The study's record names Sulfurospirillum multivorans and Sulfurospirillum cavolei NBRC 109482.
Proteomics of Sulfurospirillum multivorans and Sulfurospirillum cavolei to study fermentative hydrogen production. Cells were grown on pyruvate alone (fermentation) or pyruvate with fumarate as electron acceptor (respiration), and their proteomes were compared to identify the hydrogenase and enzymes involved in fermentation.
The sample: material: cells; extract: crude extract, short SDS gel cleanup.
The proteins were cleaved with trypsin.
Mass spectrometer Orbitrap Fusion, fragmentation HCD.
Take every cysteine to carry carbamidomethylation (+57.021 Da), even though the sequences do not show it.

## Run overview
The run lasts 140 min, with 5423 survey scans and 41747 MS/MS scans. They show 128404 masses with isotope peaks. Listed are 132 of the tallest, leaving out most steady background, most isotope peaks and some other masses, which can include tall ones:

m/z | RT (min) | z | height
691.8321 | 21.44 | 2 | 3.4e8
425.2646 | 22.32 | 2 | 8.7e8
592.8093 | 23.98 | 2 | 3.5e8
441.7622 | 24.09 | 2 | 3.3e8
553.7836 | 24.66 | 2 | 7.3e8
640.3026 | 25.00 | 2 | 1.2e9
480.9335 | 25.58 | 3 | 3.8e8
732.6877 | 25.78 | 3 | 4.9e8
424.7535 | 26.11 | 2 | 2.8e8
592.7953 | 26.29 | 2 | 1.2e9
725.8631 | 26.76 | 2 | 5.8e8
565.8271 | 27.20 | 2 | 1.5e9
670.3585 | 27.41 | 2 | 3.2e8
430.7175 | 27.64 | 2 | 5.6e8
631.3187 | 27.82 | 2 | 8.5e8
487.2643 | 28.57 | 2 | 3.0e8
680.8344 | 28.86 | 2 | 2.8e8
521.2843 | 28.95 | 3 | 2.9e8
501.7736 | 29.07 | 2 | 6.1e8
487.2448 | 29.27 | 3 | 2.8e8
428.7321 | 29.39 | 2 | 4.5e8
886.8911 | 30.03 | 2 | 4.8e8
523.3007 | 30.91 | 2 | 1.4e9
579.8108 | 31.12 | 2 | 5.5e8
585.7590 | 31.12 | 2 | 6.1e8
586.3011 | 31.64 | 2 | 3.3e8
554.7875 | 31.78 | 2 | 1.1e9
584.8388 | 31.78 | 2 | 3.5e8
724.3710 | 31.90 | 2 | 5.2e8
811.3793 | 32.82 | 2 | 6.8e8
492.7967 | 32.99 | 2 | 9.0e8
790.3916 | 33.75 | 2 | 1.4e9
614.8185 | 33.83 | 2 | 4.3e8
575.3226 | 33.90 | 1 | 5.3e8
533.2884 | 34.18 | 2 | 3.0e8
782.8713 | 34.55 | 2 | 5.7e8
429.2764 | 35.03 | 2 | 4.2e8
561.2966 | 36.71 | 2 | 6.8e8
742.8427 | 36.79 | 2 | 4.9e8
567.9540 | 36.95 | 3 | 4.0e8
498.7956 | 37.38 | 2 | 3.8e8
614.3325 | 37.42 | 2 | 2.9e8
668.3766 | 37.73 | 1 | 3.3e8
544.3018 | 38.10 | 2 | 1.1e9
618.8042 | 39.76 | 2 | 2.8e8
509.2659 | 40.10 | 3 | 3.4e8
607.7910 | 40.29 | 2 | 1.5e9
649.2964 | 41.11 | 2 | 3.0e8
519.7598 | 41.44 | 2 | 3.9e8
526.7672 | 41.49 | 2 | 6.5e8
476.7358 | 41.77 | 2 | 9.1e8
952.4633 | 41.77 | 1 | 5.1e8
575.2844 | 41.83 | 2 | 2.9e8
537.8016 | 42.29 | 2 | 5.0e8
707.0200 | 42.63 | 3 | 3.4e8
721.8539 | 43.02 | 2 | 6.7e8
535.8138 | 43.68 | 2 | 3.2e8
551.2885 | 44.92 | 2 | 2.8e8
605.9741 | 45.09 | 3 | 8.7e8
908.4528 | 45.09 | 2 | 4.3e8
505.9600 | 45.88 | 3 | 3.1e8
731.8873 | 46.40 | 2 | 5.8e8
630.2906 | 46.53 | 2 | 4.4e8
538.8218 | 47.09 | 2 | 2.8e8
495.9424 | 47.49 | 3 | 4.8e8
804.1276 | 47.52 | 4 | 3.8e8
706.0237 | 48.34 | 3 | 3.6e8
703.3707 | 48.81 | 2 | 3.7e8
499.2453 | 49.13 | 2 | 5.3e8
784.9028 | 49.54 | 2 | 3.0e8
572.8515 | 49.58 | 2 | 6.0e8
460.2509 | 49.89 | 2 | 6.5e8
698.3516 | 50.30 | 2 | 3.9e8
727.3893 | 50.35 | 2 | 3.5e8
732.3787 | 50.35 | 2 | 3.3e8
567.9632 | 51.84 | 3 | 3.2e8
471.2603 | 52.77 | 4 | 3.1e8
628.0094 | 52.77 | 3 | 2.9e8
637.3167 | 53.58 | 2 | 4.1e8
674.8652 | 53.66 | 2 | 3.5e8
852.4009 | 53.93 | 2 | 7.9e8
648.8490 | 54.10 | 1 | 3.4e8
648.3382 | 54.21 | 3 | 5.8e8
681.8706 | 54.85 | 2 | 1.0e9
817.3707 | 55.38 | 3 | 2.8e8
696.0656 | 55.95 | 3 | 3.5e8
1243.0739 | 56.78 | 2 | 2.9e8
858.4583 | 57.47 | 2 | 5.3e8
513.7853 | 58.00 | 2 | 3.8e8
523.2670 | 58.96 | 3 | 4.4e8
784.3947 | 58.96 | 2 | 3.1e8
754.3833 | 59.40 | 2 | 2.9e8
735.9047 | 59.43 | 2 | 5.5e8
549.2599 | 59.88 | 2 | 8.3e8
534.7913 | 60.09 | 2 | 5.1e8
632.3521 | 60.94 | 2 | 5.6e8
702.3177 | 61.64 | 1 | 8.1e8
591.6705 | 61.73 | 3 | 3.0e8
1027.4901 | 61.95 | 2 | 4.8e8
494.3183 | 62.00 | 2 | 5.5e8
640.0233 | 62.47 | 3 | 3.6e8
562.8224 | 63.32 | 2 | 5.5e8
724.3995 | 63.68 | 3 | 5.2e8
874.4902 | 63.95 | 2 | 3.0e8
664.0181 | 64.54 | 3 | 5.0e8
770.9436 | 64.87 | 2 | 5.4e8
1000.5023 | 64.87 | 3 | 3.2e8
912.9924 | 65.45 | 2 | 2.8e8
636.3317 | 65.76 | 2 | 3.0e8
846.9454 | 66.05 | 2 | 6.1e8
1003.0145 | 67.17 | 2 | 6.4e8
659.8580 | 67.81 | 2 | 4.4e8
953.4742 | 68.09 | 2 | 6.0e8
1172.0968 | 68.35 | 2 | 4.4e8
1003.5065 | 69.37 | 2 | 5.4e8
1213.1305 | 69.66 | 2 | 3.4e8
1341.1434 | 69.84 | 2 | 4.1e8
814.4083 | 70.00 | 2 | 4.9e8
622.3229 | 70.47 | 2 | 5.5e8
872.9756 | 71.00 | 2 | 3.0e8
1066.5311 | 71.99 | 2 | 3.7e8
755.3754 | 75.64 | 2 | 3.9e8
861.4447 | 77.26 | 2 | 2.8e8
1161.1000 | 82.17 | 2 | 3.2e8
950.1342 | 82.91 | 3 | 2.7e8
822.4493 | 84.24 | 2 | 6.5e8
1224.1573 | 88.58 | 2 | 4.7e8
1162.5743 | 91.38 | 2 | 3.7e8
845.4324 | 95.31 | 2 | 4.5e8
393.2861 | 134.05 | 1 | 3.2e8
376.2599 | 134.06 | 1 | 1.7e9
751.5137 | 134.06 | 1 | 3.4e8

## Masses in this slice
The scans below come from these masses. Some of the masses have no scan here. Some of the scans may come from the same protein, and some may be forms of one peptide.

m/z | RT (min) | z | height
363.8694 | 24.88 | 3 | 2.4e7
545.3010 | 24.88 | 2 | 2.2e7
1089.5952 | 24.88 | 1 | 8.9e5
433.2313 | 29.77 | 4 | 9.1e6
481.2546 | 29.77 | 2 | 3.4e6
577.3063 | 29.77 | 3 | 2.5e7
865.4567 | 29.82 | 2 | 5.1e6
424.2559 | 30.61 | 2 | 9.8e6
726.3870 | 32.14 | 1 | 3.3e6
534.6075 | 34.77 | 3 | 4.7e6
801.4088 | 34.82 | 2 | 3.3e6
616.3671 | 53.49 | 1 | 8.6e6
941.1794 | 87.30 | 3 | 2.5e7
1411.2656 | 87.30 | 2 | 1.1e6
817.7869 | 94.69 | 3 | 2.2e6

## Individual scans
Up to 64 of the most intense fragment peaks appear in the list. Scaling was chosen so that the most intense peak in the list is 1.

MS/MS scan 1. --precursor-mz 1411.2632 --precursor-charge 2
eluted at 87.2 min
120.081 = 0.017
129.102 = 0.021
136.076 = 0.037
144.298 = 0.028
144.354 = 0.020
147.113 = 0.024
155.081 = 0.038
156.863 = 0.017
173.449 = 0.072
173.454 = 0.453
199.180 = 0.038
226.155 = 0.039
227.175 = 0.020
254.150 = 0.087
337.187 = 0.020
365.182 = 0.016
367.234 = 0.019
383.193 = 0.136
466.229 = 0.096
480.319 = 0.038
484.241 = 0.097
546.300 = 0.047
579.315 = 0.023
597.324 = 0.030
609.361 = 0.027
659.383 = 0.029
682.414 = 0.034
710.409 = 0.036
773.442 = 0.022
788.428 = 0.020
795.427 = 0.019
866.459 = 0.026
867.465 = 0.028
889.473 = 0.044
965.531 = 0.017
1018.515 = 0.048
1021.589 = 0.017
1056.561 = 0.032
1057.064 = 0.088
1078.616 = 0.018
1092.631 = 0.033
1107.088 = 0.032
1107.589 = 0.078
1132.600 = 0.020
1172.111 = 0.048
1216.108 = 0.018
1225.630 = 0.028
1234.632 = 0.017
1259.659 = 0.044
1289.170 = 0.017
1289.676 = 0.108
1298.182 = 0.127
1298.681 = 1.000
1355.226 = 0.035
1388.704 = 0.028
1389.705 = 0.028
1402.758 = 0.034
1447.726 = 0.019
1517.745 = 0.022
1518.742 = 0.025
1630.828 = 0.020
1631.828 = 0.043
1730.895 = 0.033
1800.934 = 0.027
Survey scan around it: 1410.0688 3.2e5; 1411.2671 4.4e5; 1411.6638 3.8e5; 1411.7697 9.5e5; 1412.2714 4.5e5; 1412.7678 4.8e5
Match: LLPGVETPTLAVLEEQIETEIRNEK, probability 99%
Source protein: Trigger factor (tig, A0AA86APX4)
Matched peaks:
- 129.102: y1-H2O
- 147.113: y1
- 199.180: a2
- 227.175: b2
- 254.150: PGV internal
- 367.234: LPGV internal
- 383.193: PGVE internal
- 480.319: b5
- 484.241: PGVET internal
- 546.300: y4
- 609.361: b6
- 659.383: y5
- 682.414: a7
- 710.409: b7
- 788.428: y6
- 889.473: y7
- 1018.515: y8
- 1021.589: b10
- 1056.561: y18++
- 1092.631: b11
- 1107.088: y19++
- 1107.589: y19++ M+1
- 1259.659: y10
- 1289.170: y23-H2O++
- 1289.676: y23-NH3++
- 1298.182: y23++
- 1388.704: y11
- 1389.705: y11 M+1
- 1402.758: parent-NH3++
- 1517.745: y12
- 1518.742: y12 M+1
- 1630.828: y13
- 1800.934: y15

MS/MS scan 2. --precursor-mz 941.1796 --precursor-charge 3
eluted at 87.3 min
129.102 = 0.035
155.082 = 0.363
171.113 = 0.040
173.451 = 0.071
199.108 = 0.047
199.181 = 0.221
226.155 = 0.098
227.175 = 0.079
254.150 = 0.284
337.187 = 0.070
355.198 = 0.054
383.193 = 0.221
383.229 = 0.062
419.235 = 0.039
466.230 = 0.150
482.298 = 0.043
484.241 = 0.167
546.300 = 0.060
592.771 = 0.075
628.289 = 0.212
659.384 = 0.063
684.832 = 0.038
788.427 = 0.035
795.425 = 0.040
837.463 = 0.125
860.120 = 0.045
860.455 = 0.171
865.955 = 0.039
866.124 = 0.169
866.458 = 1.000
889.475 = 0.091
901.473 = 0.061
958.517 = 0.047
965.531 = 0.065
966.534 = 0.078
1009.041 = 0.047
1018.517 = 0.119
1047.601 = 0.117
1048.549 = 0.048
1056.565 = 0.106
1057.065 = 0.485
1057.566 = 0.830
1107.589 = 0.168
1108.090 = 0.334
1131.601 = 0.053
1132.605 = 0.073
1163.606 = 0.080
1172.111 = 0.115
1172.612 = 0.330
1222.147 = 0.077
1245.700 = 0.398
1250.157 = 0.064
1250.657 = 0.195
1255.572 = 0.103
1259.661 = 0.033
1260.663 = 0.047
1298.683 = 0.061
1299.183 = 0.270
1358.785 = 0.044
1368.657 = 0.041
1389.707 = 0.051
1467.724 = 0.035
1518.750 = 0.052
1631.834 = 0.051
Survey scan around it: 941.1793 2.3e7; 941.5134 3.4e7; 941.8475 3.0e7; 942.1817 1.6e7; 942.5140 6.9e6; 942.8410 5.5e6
Same neutral mass as scan 1, at another charge and at about the same time. Shared peaks include scan 1's b2, y4, y5, y6, y7, y8, y10 and y18++.
Match: LLPGVETPTLAVLEEQIETEIRNEK, probability 90%
Source protein: Trigger factor (tig, A0AA86APX4)
Matched peaks:
- 129.102: y1-H2O
- 199.181: a2
- 227.175: b2
- 546.300: y4
- 659.384: y5
- 788.427: y6
- 889.475: y7
- 1018.517: y8
- 1056.565: y18++
- 1131.601: y9
- 1132.605: y9 M+1
- 1259.661: y10
- 1260.663: y10 M+1

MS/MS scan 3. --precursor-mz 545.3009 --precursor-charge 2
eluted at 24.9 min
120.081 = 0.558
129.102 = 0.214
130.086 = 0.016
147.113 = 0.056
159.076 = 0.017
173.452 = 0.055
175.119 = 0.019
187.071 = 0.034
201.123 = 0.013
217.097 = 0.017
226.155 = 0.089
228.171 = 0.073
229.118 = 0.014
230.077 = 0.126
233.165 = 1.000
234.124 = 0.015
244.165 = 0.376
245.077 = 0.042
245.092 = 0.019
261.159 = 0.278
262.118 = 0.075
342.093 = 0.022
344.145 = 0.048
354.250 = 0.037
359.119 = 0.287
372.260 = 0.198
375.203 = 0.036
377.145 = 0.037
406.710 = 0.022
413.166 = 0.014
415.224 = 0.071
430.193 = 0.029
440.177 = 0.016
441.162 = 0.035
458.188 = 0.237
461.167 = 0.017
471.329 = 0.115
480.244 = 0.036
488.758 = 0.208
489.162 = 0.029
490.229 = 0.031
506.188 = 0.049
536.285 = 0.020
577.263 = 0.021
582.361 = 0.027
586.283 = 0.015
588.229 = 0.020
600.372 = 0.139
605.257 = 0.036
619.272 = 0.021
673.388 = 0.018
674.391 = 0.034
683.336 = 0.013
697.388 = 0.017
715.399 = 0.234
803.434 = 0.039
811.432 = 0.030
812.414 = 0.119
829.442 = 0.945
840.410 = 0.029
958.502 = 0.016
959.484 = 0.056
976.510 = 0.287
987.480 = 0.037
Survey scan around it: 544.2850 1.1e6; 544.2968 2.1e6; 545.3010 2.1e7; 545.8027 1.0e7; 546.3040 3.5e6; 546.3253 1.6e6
Match: LFNDEVKPK, probability 99%
Source protein: Trigger factor (tig, A0AA86APX4)
Matched peaks:
- 120.081: imm F
- 129.102: y1-H2O
- 130.086: y1-NH3
- 147.113: y1
- 201.123: EV-CO internal
- 226.155: y2-H2O
- 228.171: VK internal
- 229.118: EV internal
- 230.077: ND internal
- 233.165: a2
- 234.124: FN-CO internal
- 244.165: y2
- 245.077: DE internal
- 261.159: b2
- 262.118: FN internal
- 344.145: DEV internal
- 354.250: y3-H2O
- 359.119: NDE internal
- 372.260: y3
- 375.203: b3
- 377.145: FND internal
- 406.710: y7-NH3++
- 415.224: y7++
- 458.188: NDEV internal
- 471.329: y4
- 480.244: y8-NH3++
- 488.758: y8++
- 490.229: b4
- 506.188: FNDE internal
- 582.361: y5-H2O
- 600.372: y5
- 619.272: b5
- 697.388: y6-H2O
- 715.399: y6
- 811.432: y7-H2O
- 812.414: y7-NH3
- 829.442: y7
- 958.502: y8-H2O
- 959.484: y8-NH3
- 976.510: y8

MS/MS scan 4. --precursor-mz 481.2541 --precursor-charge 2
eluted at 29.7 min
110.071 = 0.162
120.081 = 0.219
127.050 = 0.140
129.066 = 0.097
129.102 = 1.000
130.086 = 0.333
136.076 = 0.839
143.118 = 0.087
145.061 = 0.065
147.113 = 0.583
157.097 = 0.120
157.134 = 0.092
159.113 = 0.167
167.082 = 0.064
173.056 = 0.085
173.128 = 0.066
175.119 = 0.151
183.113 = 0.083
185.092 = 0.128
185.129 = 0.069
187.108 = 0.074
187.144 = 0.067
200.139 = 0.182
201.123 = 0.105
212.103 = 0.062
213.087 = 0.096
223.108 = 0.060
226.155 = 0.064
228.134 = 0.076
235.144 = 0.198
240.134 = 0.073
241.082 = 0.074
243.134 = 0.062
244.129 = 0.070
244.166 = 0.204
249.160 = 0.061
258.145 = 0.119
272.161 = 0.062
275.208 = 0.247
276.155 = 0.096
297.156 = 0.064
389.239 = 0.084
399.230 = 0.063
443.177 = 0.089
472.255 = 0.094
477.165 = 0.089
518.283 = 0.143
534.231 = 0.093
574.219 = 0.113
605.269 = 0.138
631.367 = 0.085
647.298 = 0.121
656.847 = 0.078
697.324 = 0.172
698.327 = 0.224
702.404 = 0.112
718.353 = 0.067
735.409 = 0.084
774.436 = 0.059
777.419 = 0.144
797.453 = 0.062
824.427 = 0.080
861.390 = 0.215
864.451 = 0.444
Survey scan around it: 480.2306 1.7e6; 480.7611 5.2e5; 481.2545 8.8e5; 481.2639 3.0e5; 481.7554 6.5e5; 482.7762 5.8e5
Match: PSEEMIKK, probability 99%
Source protein: Trigger factor (tig, A0AA86APX4)
Matched peaks:
- 129.102: y1-H2O
- 130.086: y1-NH3
- 147.113: y1
- 157.097: a2
- 167.082: b2-H2O
- 185.092: b2
- 275.208: y2
- 443.177: b4
- 472.255: parent-H2O++
- 477.165: SEEM internal
- 574.219: b5
- 777.419: y6
- 864.451: y7

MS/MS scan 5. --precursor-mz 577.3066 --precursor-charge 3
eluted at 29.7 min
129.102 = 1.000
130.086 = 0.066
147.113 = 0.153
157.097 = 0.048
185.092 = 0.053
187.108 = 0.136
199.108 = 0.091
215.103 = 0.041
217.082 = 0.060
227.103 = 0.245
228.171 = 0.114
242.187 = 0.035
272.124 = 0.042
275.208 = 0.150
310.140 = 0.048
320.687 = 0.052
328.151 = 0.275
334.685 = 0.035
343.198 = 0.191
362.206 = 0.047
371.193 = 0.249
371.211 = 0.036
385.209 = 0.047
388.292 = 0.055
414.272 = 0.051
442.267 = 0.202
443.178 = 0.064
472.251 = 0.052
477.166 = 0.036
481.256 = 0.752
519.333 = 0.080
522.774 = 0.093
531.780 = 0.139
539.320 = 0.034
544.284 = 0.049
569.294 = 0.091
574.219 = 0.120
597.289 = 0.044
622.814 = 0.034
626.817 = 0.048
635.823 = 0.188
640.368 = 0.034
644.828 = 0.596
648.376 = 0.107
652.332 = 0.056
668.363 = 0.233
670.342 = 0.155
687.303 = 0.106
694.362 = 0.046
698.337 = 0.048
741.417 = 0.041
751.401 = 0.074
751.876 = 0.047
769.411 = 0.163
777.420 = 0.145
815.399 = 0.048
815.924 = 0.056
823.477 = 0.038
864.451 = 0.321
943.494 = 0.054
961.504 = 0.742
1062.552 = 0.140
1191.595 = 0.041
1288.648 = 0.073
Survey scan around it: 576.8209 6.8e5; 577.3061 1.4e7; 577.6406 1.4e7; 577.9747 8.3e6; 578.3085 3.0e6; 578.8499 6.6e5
Compared with scan 4, this peptide measures about 768.40 Da heavier. The two peak together, so the shorter may have broken off the longer in the ion source. Shared peaks include that scan's y1, y2, y6 and y7.
Match: VKDVPETPSEEMIKK, probability 99%
Source protein: Trigger factor (tig, A0AA86APX4)
Matched peaks:
- 129.102: y1-H2O
- 130.086: y1-NH3
- 147.113: y1
- 157.097: PS-CO internal
- 185.092: PS internal
- 187.108: DV-CO internal
- 199.108: TP internal
- 215.103: DV internal
- 217.082: SE internal
- 227.103: PE internal
- 228.171: b2
- 242.187: IK internal
- 275.208: y2
- 310.140: PET-H2O internal
- 328.151: PET internal
- 334.685: b6++
- 343.198: b3
- 385.209: b7++
- 388.292: y3
- 414.272: a4
- 442.267: b4
- 443.178: PSEE internal
- 472.251: y8-H2O++
- 477.166: SEEM internal
- 481.256: y8++
- 519.333: y4
- 522.774: y9-H2O++
- 531.780: y9++
- 539.320: b5
- 544.284: y14+++
- 574.219: PSEEM internal
- 597.289: b11-H2O++
- 635.823: y11-H2O++
- 640.368: a6
- 644.828: y11++
- 648.376: y5
- 668.363: b6
- 687.303: PSEEMI internal
- 694.362: y12++
- 741.417: a7
- 751.401: b7-H2O
- 751.876: y13++
- 769.411: b7
- 777.420: y6
- 815.924: y14++
- 864.451: y7
- 943.494: y8-H2O
- 961.504: y8
- 1062.552: y9
- 1191.595: y10
- 1288.648: y11

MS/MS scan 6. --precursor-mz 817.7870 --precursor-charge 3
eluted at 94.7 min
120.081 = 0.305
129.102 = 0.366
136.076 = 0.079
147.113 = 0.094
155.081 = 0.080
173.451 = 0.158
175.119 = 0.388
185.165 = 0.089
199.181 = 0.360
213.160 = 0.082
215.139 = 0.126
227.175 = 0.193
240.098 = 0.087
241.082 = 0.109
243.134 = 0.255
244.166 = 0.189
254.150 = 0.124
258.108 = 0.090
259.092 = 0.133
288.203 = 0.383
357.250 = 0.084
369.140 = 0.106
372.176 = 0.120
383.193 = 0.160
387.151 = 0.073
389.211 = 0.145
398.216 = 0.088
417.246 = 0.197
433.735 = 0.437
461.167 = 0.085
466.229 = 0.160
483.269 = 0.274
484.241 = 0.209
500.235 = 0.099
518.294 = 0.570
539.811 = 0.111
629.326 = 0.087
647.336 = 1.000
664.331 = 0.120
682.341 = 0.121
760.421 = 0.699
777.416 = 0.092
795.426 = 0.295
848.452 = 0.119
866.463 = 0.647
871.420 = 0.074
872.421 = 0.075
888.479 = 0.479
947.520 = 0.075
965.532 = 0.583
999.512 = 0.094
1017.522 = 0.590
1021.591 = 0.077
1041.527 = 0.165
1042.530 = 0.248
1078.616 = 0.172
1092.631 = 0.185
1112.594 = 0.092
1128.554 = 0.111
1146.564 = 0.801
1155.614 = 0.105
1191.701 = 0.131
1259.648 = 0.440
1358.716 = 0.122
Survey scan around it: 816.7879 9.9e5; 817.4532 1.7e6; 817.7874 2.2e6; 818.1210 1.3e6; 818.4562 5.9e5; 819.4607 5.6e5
Match: LLPGVETPTLAVLEEQIETEIR selected as M+1, probability 99%
Source protein: Trigger factor (tig, A0AA86APX4)
Matched peaks:
- 155.081: PG internal
- 175.119: y1
- 185.165: VL-CO internal
- 199.181: a2
- 213.160: VL internal
- 215.139: TL internal
- 227.175: b2
- 240.098: EQ-H2O internal
- 241.082: EE-H2O internal
- 243.134: LE internal
- 254.150: PGV internal
- 258.108: EQ internal
- 259.092: EE internal
- 288.203: y2
- 369.140: EEQ-H2O internal
- 372.176: LEE internal
- 383.193: PGVE internal
- 387.151: EEQ internal
- 417.246: y3
- 484.241: PGVET internal
- 500.235: LEEQ internal
- 518.294: y4
- 629.326: y5-H2O
- 647.336: y5
- 760.421: y6
- 888.479: y7
- 999.512: y8-H2O
- 1017.522: y8
- 1021.591: b10
- 1092.631: b11
- 1112.594: y20++
- 1128.554: y9-H2O
- 1146.564: y9
- 1191.701: b12
- 1259.648: y10
- 1358.716: y11

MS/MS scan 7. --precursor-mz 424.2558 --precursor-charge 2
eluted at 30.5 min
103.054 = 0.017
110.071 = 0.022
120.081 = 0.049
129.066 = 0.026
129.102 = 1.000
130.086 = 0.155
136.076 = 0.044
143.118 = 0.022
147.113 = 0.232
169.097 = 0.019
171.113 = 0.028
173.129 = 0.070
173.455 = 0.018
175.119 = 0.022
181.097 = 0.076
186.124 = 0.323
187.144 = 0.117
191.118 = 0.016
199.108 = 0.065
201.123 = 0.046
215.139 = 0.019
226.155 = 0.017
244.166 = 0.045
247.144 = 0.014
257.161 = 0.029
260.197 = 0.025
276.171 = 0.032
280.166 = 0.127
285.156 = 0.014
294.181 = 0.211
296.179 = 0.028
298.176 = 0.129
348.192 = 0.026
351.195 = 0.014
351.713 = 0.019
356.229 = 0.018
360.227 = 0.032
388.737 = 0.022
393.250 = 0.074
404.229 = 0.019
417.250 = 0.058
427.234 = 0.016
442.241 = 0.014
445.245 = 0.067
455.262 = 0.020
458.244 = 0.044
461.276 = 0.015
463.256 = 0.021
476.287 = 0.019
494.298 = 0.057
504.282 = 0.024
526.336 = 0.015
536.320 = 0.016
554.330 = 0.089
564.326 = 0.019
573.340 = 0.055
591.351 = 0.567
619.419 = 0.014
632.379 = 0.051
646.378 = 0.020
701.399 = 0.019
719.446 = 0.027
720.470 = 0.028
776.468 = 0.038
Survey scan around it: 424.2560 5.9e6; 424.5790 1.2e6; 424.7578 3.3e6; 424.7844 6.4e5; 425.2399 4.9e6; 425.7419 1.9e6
Match: AGKPTVFK, probability 99%
Source protein: Trigger factor (tig, A0AA86APX4)
Matched peaks:
- 120.081: imm F
- 129.066: b2
- 129.102: y1-H2O
- 130.086: y1-NH3
- 147.113: y1
- 169.097: b4-NH3++
- 257.161: b3
- 276.171: y2-H2O
- 280.166: PTV-H2O internal
- 294.181: y2
- 296.179: y5++
- 298.176: PTV internal
- 348.192: TVF internal
- 351.713: y6-NH3++
- 360.227: y6++
- 388.737: y7++
- 393.250: y3
- 445.245: PTVF internal
- 455.262: b5
- 476.287: y4-H2O
- 494.298: y4
- 526.336: a6
- 536.320: b6-H2O
- 554.330: b6
- 573.340: y5-H2O
- 591.351: y5
- 701.399: b7
- 719.446: y6
- 776.468: y7

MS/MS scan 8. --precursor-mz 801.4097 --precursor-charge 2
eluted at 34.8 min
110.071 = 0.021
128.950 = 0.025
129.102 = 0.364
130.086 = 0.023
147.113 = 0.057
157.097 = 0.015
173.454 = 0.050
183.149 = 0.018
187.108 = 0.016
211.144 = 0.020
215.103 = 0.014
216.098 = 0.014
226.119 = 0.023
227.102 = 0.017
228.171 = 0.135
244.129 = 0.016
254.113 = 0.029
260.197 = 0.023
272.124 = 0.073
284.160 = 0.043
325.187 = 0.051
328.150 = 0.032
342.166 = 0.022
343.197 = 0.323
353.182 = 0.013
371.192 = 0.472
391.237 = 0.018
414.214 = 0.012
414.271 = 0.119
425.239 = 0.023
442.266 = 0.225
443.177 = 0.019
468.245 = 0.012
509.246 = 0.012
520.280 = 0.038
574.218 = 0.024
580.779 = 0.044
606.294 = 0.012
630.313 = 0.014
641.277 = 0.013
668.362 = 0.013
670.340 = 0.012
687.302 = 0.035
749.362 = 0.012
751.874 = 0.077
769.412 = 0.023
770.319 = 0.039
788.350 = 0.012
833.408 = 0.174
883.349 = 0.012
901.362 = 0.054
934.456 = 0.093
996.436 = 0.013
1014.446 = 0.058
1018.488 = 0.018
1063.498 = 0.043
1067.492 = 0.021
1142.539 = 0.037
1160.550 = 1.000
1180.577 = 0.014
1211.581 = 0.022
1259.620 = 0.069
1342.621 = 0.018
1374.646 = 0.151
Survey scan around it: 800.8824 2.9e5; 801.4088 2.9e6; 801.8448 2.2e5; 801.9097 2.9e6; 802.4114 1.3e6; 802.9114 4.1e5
Against scan 5, the neutral mass is about 128.09 Da lighter. Recurring here: scan 5's b2, b3, b4, b6, b7 and y1. Moved by the same mass: that scan's y3 to 260.197 (y2 here), y4 to 391.237 (y3 here), y5 to 520.280 (y4 here), y8 to 833.408 (y7 here), y9 to 934.456 (y8 here).
Match: VKDVPETPSEEMIK, probability 99%
Source protein: Trigger factor (tig, A0AA86APX4)
Matched peaks:
- 129.102: y1-H2O
- 130.086: y1-NH3
- 147.113: y1
- 187.108: DV-CO internal
- 211.144: b2-NH3
- 215.103: DV internal
- 227.102: PE internal
- 228.171: b2
- 244.129: KD internal
- 260.197: y2
- 325.187: b3-H2O
- 328.150: PET internal
- 343.197: b3
- 391.237: y3
- 414.271: a4
- 425.239: b4-NH3
- 442.266: b4
- 443.177: PSEE internal
- 468.245: b9-H2O++
- 520.280: y4
- 574.218: PSEEM internal
- 580.779: y10++
- 606.294: b11++
- 630.313: y11++
- 641.277: PETPSE internal
- 668.362: b6
- 687.302: PSEEMI internal
- 751.874: y13++
- 769.412: b7
- 833.408: y7
- 934.456: y8
- 1063.498: y9
- 1142.539: y10-H2O
- 1160.550: y10
- 1211.581: b11
- 1259.620: y11
- 1342.621: b12
- 1374.646: y12

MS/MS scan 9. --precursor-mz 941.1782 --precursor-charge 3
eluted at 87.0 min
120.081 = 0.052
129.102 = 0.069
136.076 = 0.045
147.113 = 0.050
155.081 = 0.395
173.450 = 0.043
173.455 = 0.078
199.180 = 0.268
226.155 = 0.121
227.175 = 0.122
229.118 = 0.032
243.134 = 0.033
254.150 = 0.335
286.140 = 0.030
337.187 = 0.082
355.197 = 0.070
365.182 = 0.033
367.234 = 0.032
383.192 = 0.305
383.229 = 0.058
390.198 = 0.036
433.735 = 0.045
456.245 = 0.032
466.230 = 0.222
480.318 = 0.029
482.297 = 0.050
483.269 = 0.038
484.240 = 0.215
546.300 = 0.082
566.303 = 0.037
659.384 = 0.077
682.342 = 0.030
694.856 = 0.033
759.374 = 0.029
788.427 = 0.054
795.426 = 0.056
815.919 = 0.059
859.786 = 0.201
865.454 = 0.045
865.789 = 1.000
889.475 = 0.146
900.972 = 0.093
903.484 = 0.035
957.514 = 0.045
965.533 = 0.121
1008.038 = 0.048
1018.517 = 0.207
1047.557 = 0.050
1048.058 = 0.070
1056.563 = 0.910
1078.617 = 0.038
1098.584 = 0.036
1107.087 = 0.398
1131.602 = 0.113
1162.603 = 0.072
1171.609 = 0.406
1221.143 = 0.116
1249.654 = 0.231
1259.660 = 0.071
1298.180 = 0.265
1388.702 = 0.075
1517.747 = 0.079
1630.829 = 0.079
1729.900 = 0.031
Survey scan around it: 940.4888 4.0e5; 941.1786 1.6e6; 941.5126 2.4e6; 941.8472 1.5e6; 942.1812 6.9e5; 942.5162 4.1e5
The same neutral mass as scan 1, in a different charge state and at about the same time. Shared peaks include scan 1's y8, y10, y11, y12, y13, y18++, y19++ and y23++.
Match: LLPGVETPTLAVLEEQIETEIRNEK, probability 99%
Source protein: Trigger factor (tig, A0AA86APX4)
Matched peaks:
- 129.102: y1-H2O
- 147.113: y1
- 155.081: PG internal
- 199.180: a2
- 227.175: b2
- 229.118: VE internal
- 243.134: LE internal
- 254.150: PGV internal
- 286.140: GVE internal
- 367.234: LPGV internal
- 383.192: PGVE internal
- 383.229: PTLA internal
- 390.198: y3
- 480.318: b5
- 482.297: PTLAV internal
- 484.240: PGVET internal
- 546.300: y4
- 566.303: y9++
- 659.384: y5
- 694.856: y11++
- 759.374: y12++
- 788.427: y6
- 815.919: y13++
- 865.454: y14++
- 865.789: y23+++
- 889.475: y7
- 900.972: y15++
- 903.484: y24+++
- 957.514: y16++
- 1008.038: y17++
- 1018.517: y8
- 1047.557: y18-H2O++
- 1048.058: y18-NH3++
- 1056.563: y18++
- 1098.584: y19-NH3++
- 1107.087: y19++
- 1131.602: y9
- 1162.603: y20-H2O++
- 1171.609: y20++
- 1221.143: y21++
- 1249.654: y22++
- 1259.660: y10
- 1298.180: y23++
- 1388.702: y11
- 1517.747: y12
- 1630.829: y13
- 1729.900: y14

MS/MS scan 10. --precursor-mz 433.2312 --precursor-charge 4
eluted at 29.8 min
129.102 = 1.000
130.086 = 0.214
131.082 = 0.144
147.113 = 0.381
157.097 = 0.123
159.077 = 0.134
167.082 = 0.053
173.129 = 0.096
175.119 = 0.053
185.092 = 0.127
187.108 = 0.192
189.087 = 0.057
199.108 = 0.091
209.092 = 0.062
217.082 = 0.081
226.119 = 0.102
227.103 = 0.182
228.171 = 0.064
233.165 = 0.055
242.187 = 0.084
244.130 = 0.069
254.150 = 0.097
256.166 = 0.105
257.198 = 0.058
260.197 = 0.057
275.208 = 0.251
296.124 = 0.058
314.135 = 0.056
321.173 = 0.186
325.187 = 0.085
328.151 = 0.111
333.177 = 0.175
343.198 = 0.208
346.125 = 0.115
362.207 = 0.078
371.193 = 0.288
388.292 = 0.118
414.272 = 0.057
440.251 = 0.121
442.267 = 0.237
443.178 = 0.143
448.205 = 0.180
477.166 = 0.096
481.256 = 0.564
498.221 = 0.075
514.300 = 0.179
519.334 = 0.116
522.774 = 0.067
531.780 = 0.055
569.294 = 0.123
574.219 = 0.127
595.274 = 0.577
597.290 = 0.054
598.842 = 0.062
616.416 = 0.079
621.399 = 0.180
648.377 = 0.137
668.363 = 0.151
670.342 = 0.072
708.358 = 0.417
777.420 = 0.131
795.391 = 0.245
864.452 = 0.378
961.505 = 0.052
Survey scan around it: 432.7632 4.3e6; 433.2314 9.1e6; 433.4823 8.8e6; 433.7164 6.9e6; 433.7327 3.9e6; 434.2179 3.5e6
Same neutral mass as scan 5, in a different charge state and at about the same time. Recurring here: scan 5's y3, y4, y5, y6, y7, y8, y8++ and y9++.
Match: VKDVPETPSEEMIKK, probability 99%
Source protein: Trigger factor (tig, A0AA86APX4)
Matched peaks:
- 129.102: y1-H2O
- 130.086: y1-NH3
- 147.113: y1
- 228.171: b2
- 257.198: y2-H2O
- 275.208: y2
- 296.124: PSE-H2O internal
- 314.135: PSE internal
- 321.173: y8+++
- 325.187: b3-H2O
- 328.151: PET internal
- 343.198: b3
- 346.125: SEE internal
- 388.292: y3
- 414.272: a4
- 440.251: KDVP internal
- 442.267: b4
- 443.178: PSEE internal
- 477.166: SEEM internal
- 481.256: y8++
- 519.334: y4
- 522.774: y9-H2O++
- 531.780: y9++
- 574.219: PSEEM internal
- 597.290: b11-H2O++
- 648.377: y5
- 668.363: b6
- 777.420: y6
- 864.452: y7
- 961.505: y8

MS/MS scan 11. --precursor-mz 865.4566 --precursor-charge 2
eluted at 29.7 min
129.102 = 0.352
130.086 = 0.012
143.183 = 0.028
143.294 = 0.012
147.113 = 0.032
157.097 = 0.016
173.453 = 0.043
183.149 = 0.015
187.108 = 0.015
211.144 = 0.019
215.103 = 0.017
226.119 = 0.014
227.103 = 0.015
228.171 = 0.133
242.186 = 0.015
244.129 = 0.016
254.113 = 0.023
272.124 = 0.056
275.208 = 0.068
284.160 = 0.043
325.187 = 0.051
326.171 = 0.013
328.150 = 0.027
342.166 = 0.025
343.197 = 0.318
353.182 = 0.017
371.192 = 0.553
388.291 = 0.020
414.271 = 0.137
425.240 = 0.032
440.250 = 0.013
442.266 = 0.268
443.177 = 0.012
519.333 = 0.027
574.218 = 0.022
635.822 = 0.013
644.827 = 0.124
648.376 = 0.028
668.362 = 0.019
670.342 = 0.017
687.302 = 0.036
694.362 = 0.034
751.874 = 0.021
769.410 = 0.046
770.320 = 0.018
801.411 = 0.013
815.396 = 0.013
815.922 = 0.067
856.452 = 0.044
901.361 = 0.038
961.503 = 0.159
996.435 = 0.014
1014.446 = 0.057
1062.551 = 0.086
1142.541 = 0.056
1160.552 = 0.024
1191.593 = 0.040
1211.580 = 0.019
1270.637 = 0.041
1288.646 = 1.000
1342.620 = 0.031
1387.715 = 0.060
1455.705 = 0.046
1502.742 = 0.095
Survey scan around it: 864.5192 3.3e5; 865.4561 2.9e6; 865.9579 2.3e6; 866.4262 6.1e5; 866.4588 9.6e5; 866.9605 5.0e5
Same neutral mass as scan 5, in a different charge state and at about the same time. Recurring here: scan 5's y8, y9, y10, y11, y11++, y12++, y13++ and y14++.
Match: VKDVPETPSEEMIKK, probability 99%
Source protein: Trigger factor (tig, A0AA86APX4)
Matched peaks:
- 129.102: y1-H2O
- 130.086: y1-NH3
- 147.113: y1
- 187.108: DV-CO internal
- 211.144: b2-NH3
- 215.103: DV internal
- 227.103: PE internal
- 228.171: b2
- 242.186: IK internal
- 244.129: KD internal
- 275.208: y2
- 325.187: b3-H2O
- 326.171: b3-NH3
- 328.150: PET internal
- 343.197: b3
- 388.291: y3
- 414.271: a4
- 425.240: b4-NH3
- 440.250: KDVP internal
- 442.266: b4
- 443.177: PSEE internal
- 519.333: y4
- 574.218: PSEEM internal
- 635.822: y11-H2O++
- 644.827: y11++
- 648.376: y5
- 668.362: b6
- 687.302: PSEEMI internal
- 694.362: y12++
- 751.874: y13++
- 769.410: b7
- 815.922: y14++
- 856.452: parent-H2O++
- 961.503: y8
- 1062.551: y9
- 1191.593: y10
- 1211.580: b11
- 1270.637: y11-H2O
- 1288.646: y11
- 1342.620: b12
- 1387.715: y12
- 1455.705: b13
- 1502.742: y13

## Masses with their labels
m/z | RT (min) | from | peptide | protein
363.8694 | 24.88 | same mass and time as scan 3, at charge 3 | LFNDEVKPK | tig
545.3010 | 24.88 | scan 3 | LFNDEVKPK | tig
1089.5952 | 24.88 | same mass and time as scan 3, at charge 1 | LFNDEVKPK | tig
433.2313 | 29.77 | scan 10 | VKDVPETPSEEMIKK | tig
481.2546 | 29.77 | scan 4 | PSEEMIKK | tig
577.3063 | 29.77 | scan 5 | VKDVPETPSEEMIKK | tig
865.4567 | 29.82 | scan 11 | VKDVPETPSEEMIKK | tig
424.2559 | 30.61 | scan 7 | AGKPTVFK | tig
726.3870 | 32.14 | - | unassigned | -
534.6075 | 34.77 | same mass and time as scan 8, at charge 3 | VKDVPETPSEEMIK | tig
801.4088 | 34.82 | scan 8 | VKDVPETPSEEMIK | tig
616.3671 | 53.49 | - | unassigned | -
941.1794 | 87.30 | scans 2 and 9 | LLPGVETPTLAVLEEQIETEIRNEK | tig
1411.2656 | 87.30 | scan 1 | LLPGVETPTLAVLEEQIETEIRNEK | tig
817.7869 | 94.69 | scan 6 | LLPGVETPTLAVLEEQIETEIR selected as M+1 | tig

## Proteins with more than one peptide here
- Scans 1, 2, 3, 4, 5, 6, 7, 8, 9, 10 and 11: 7 peptides of Trigger factor (tig, A0AA86APX4). These scans cover residues 232-239, 247-286 and 290-298 of its 432 residues.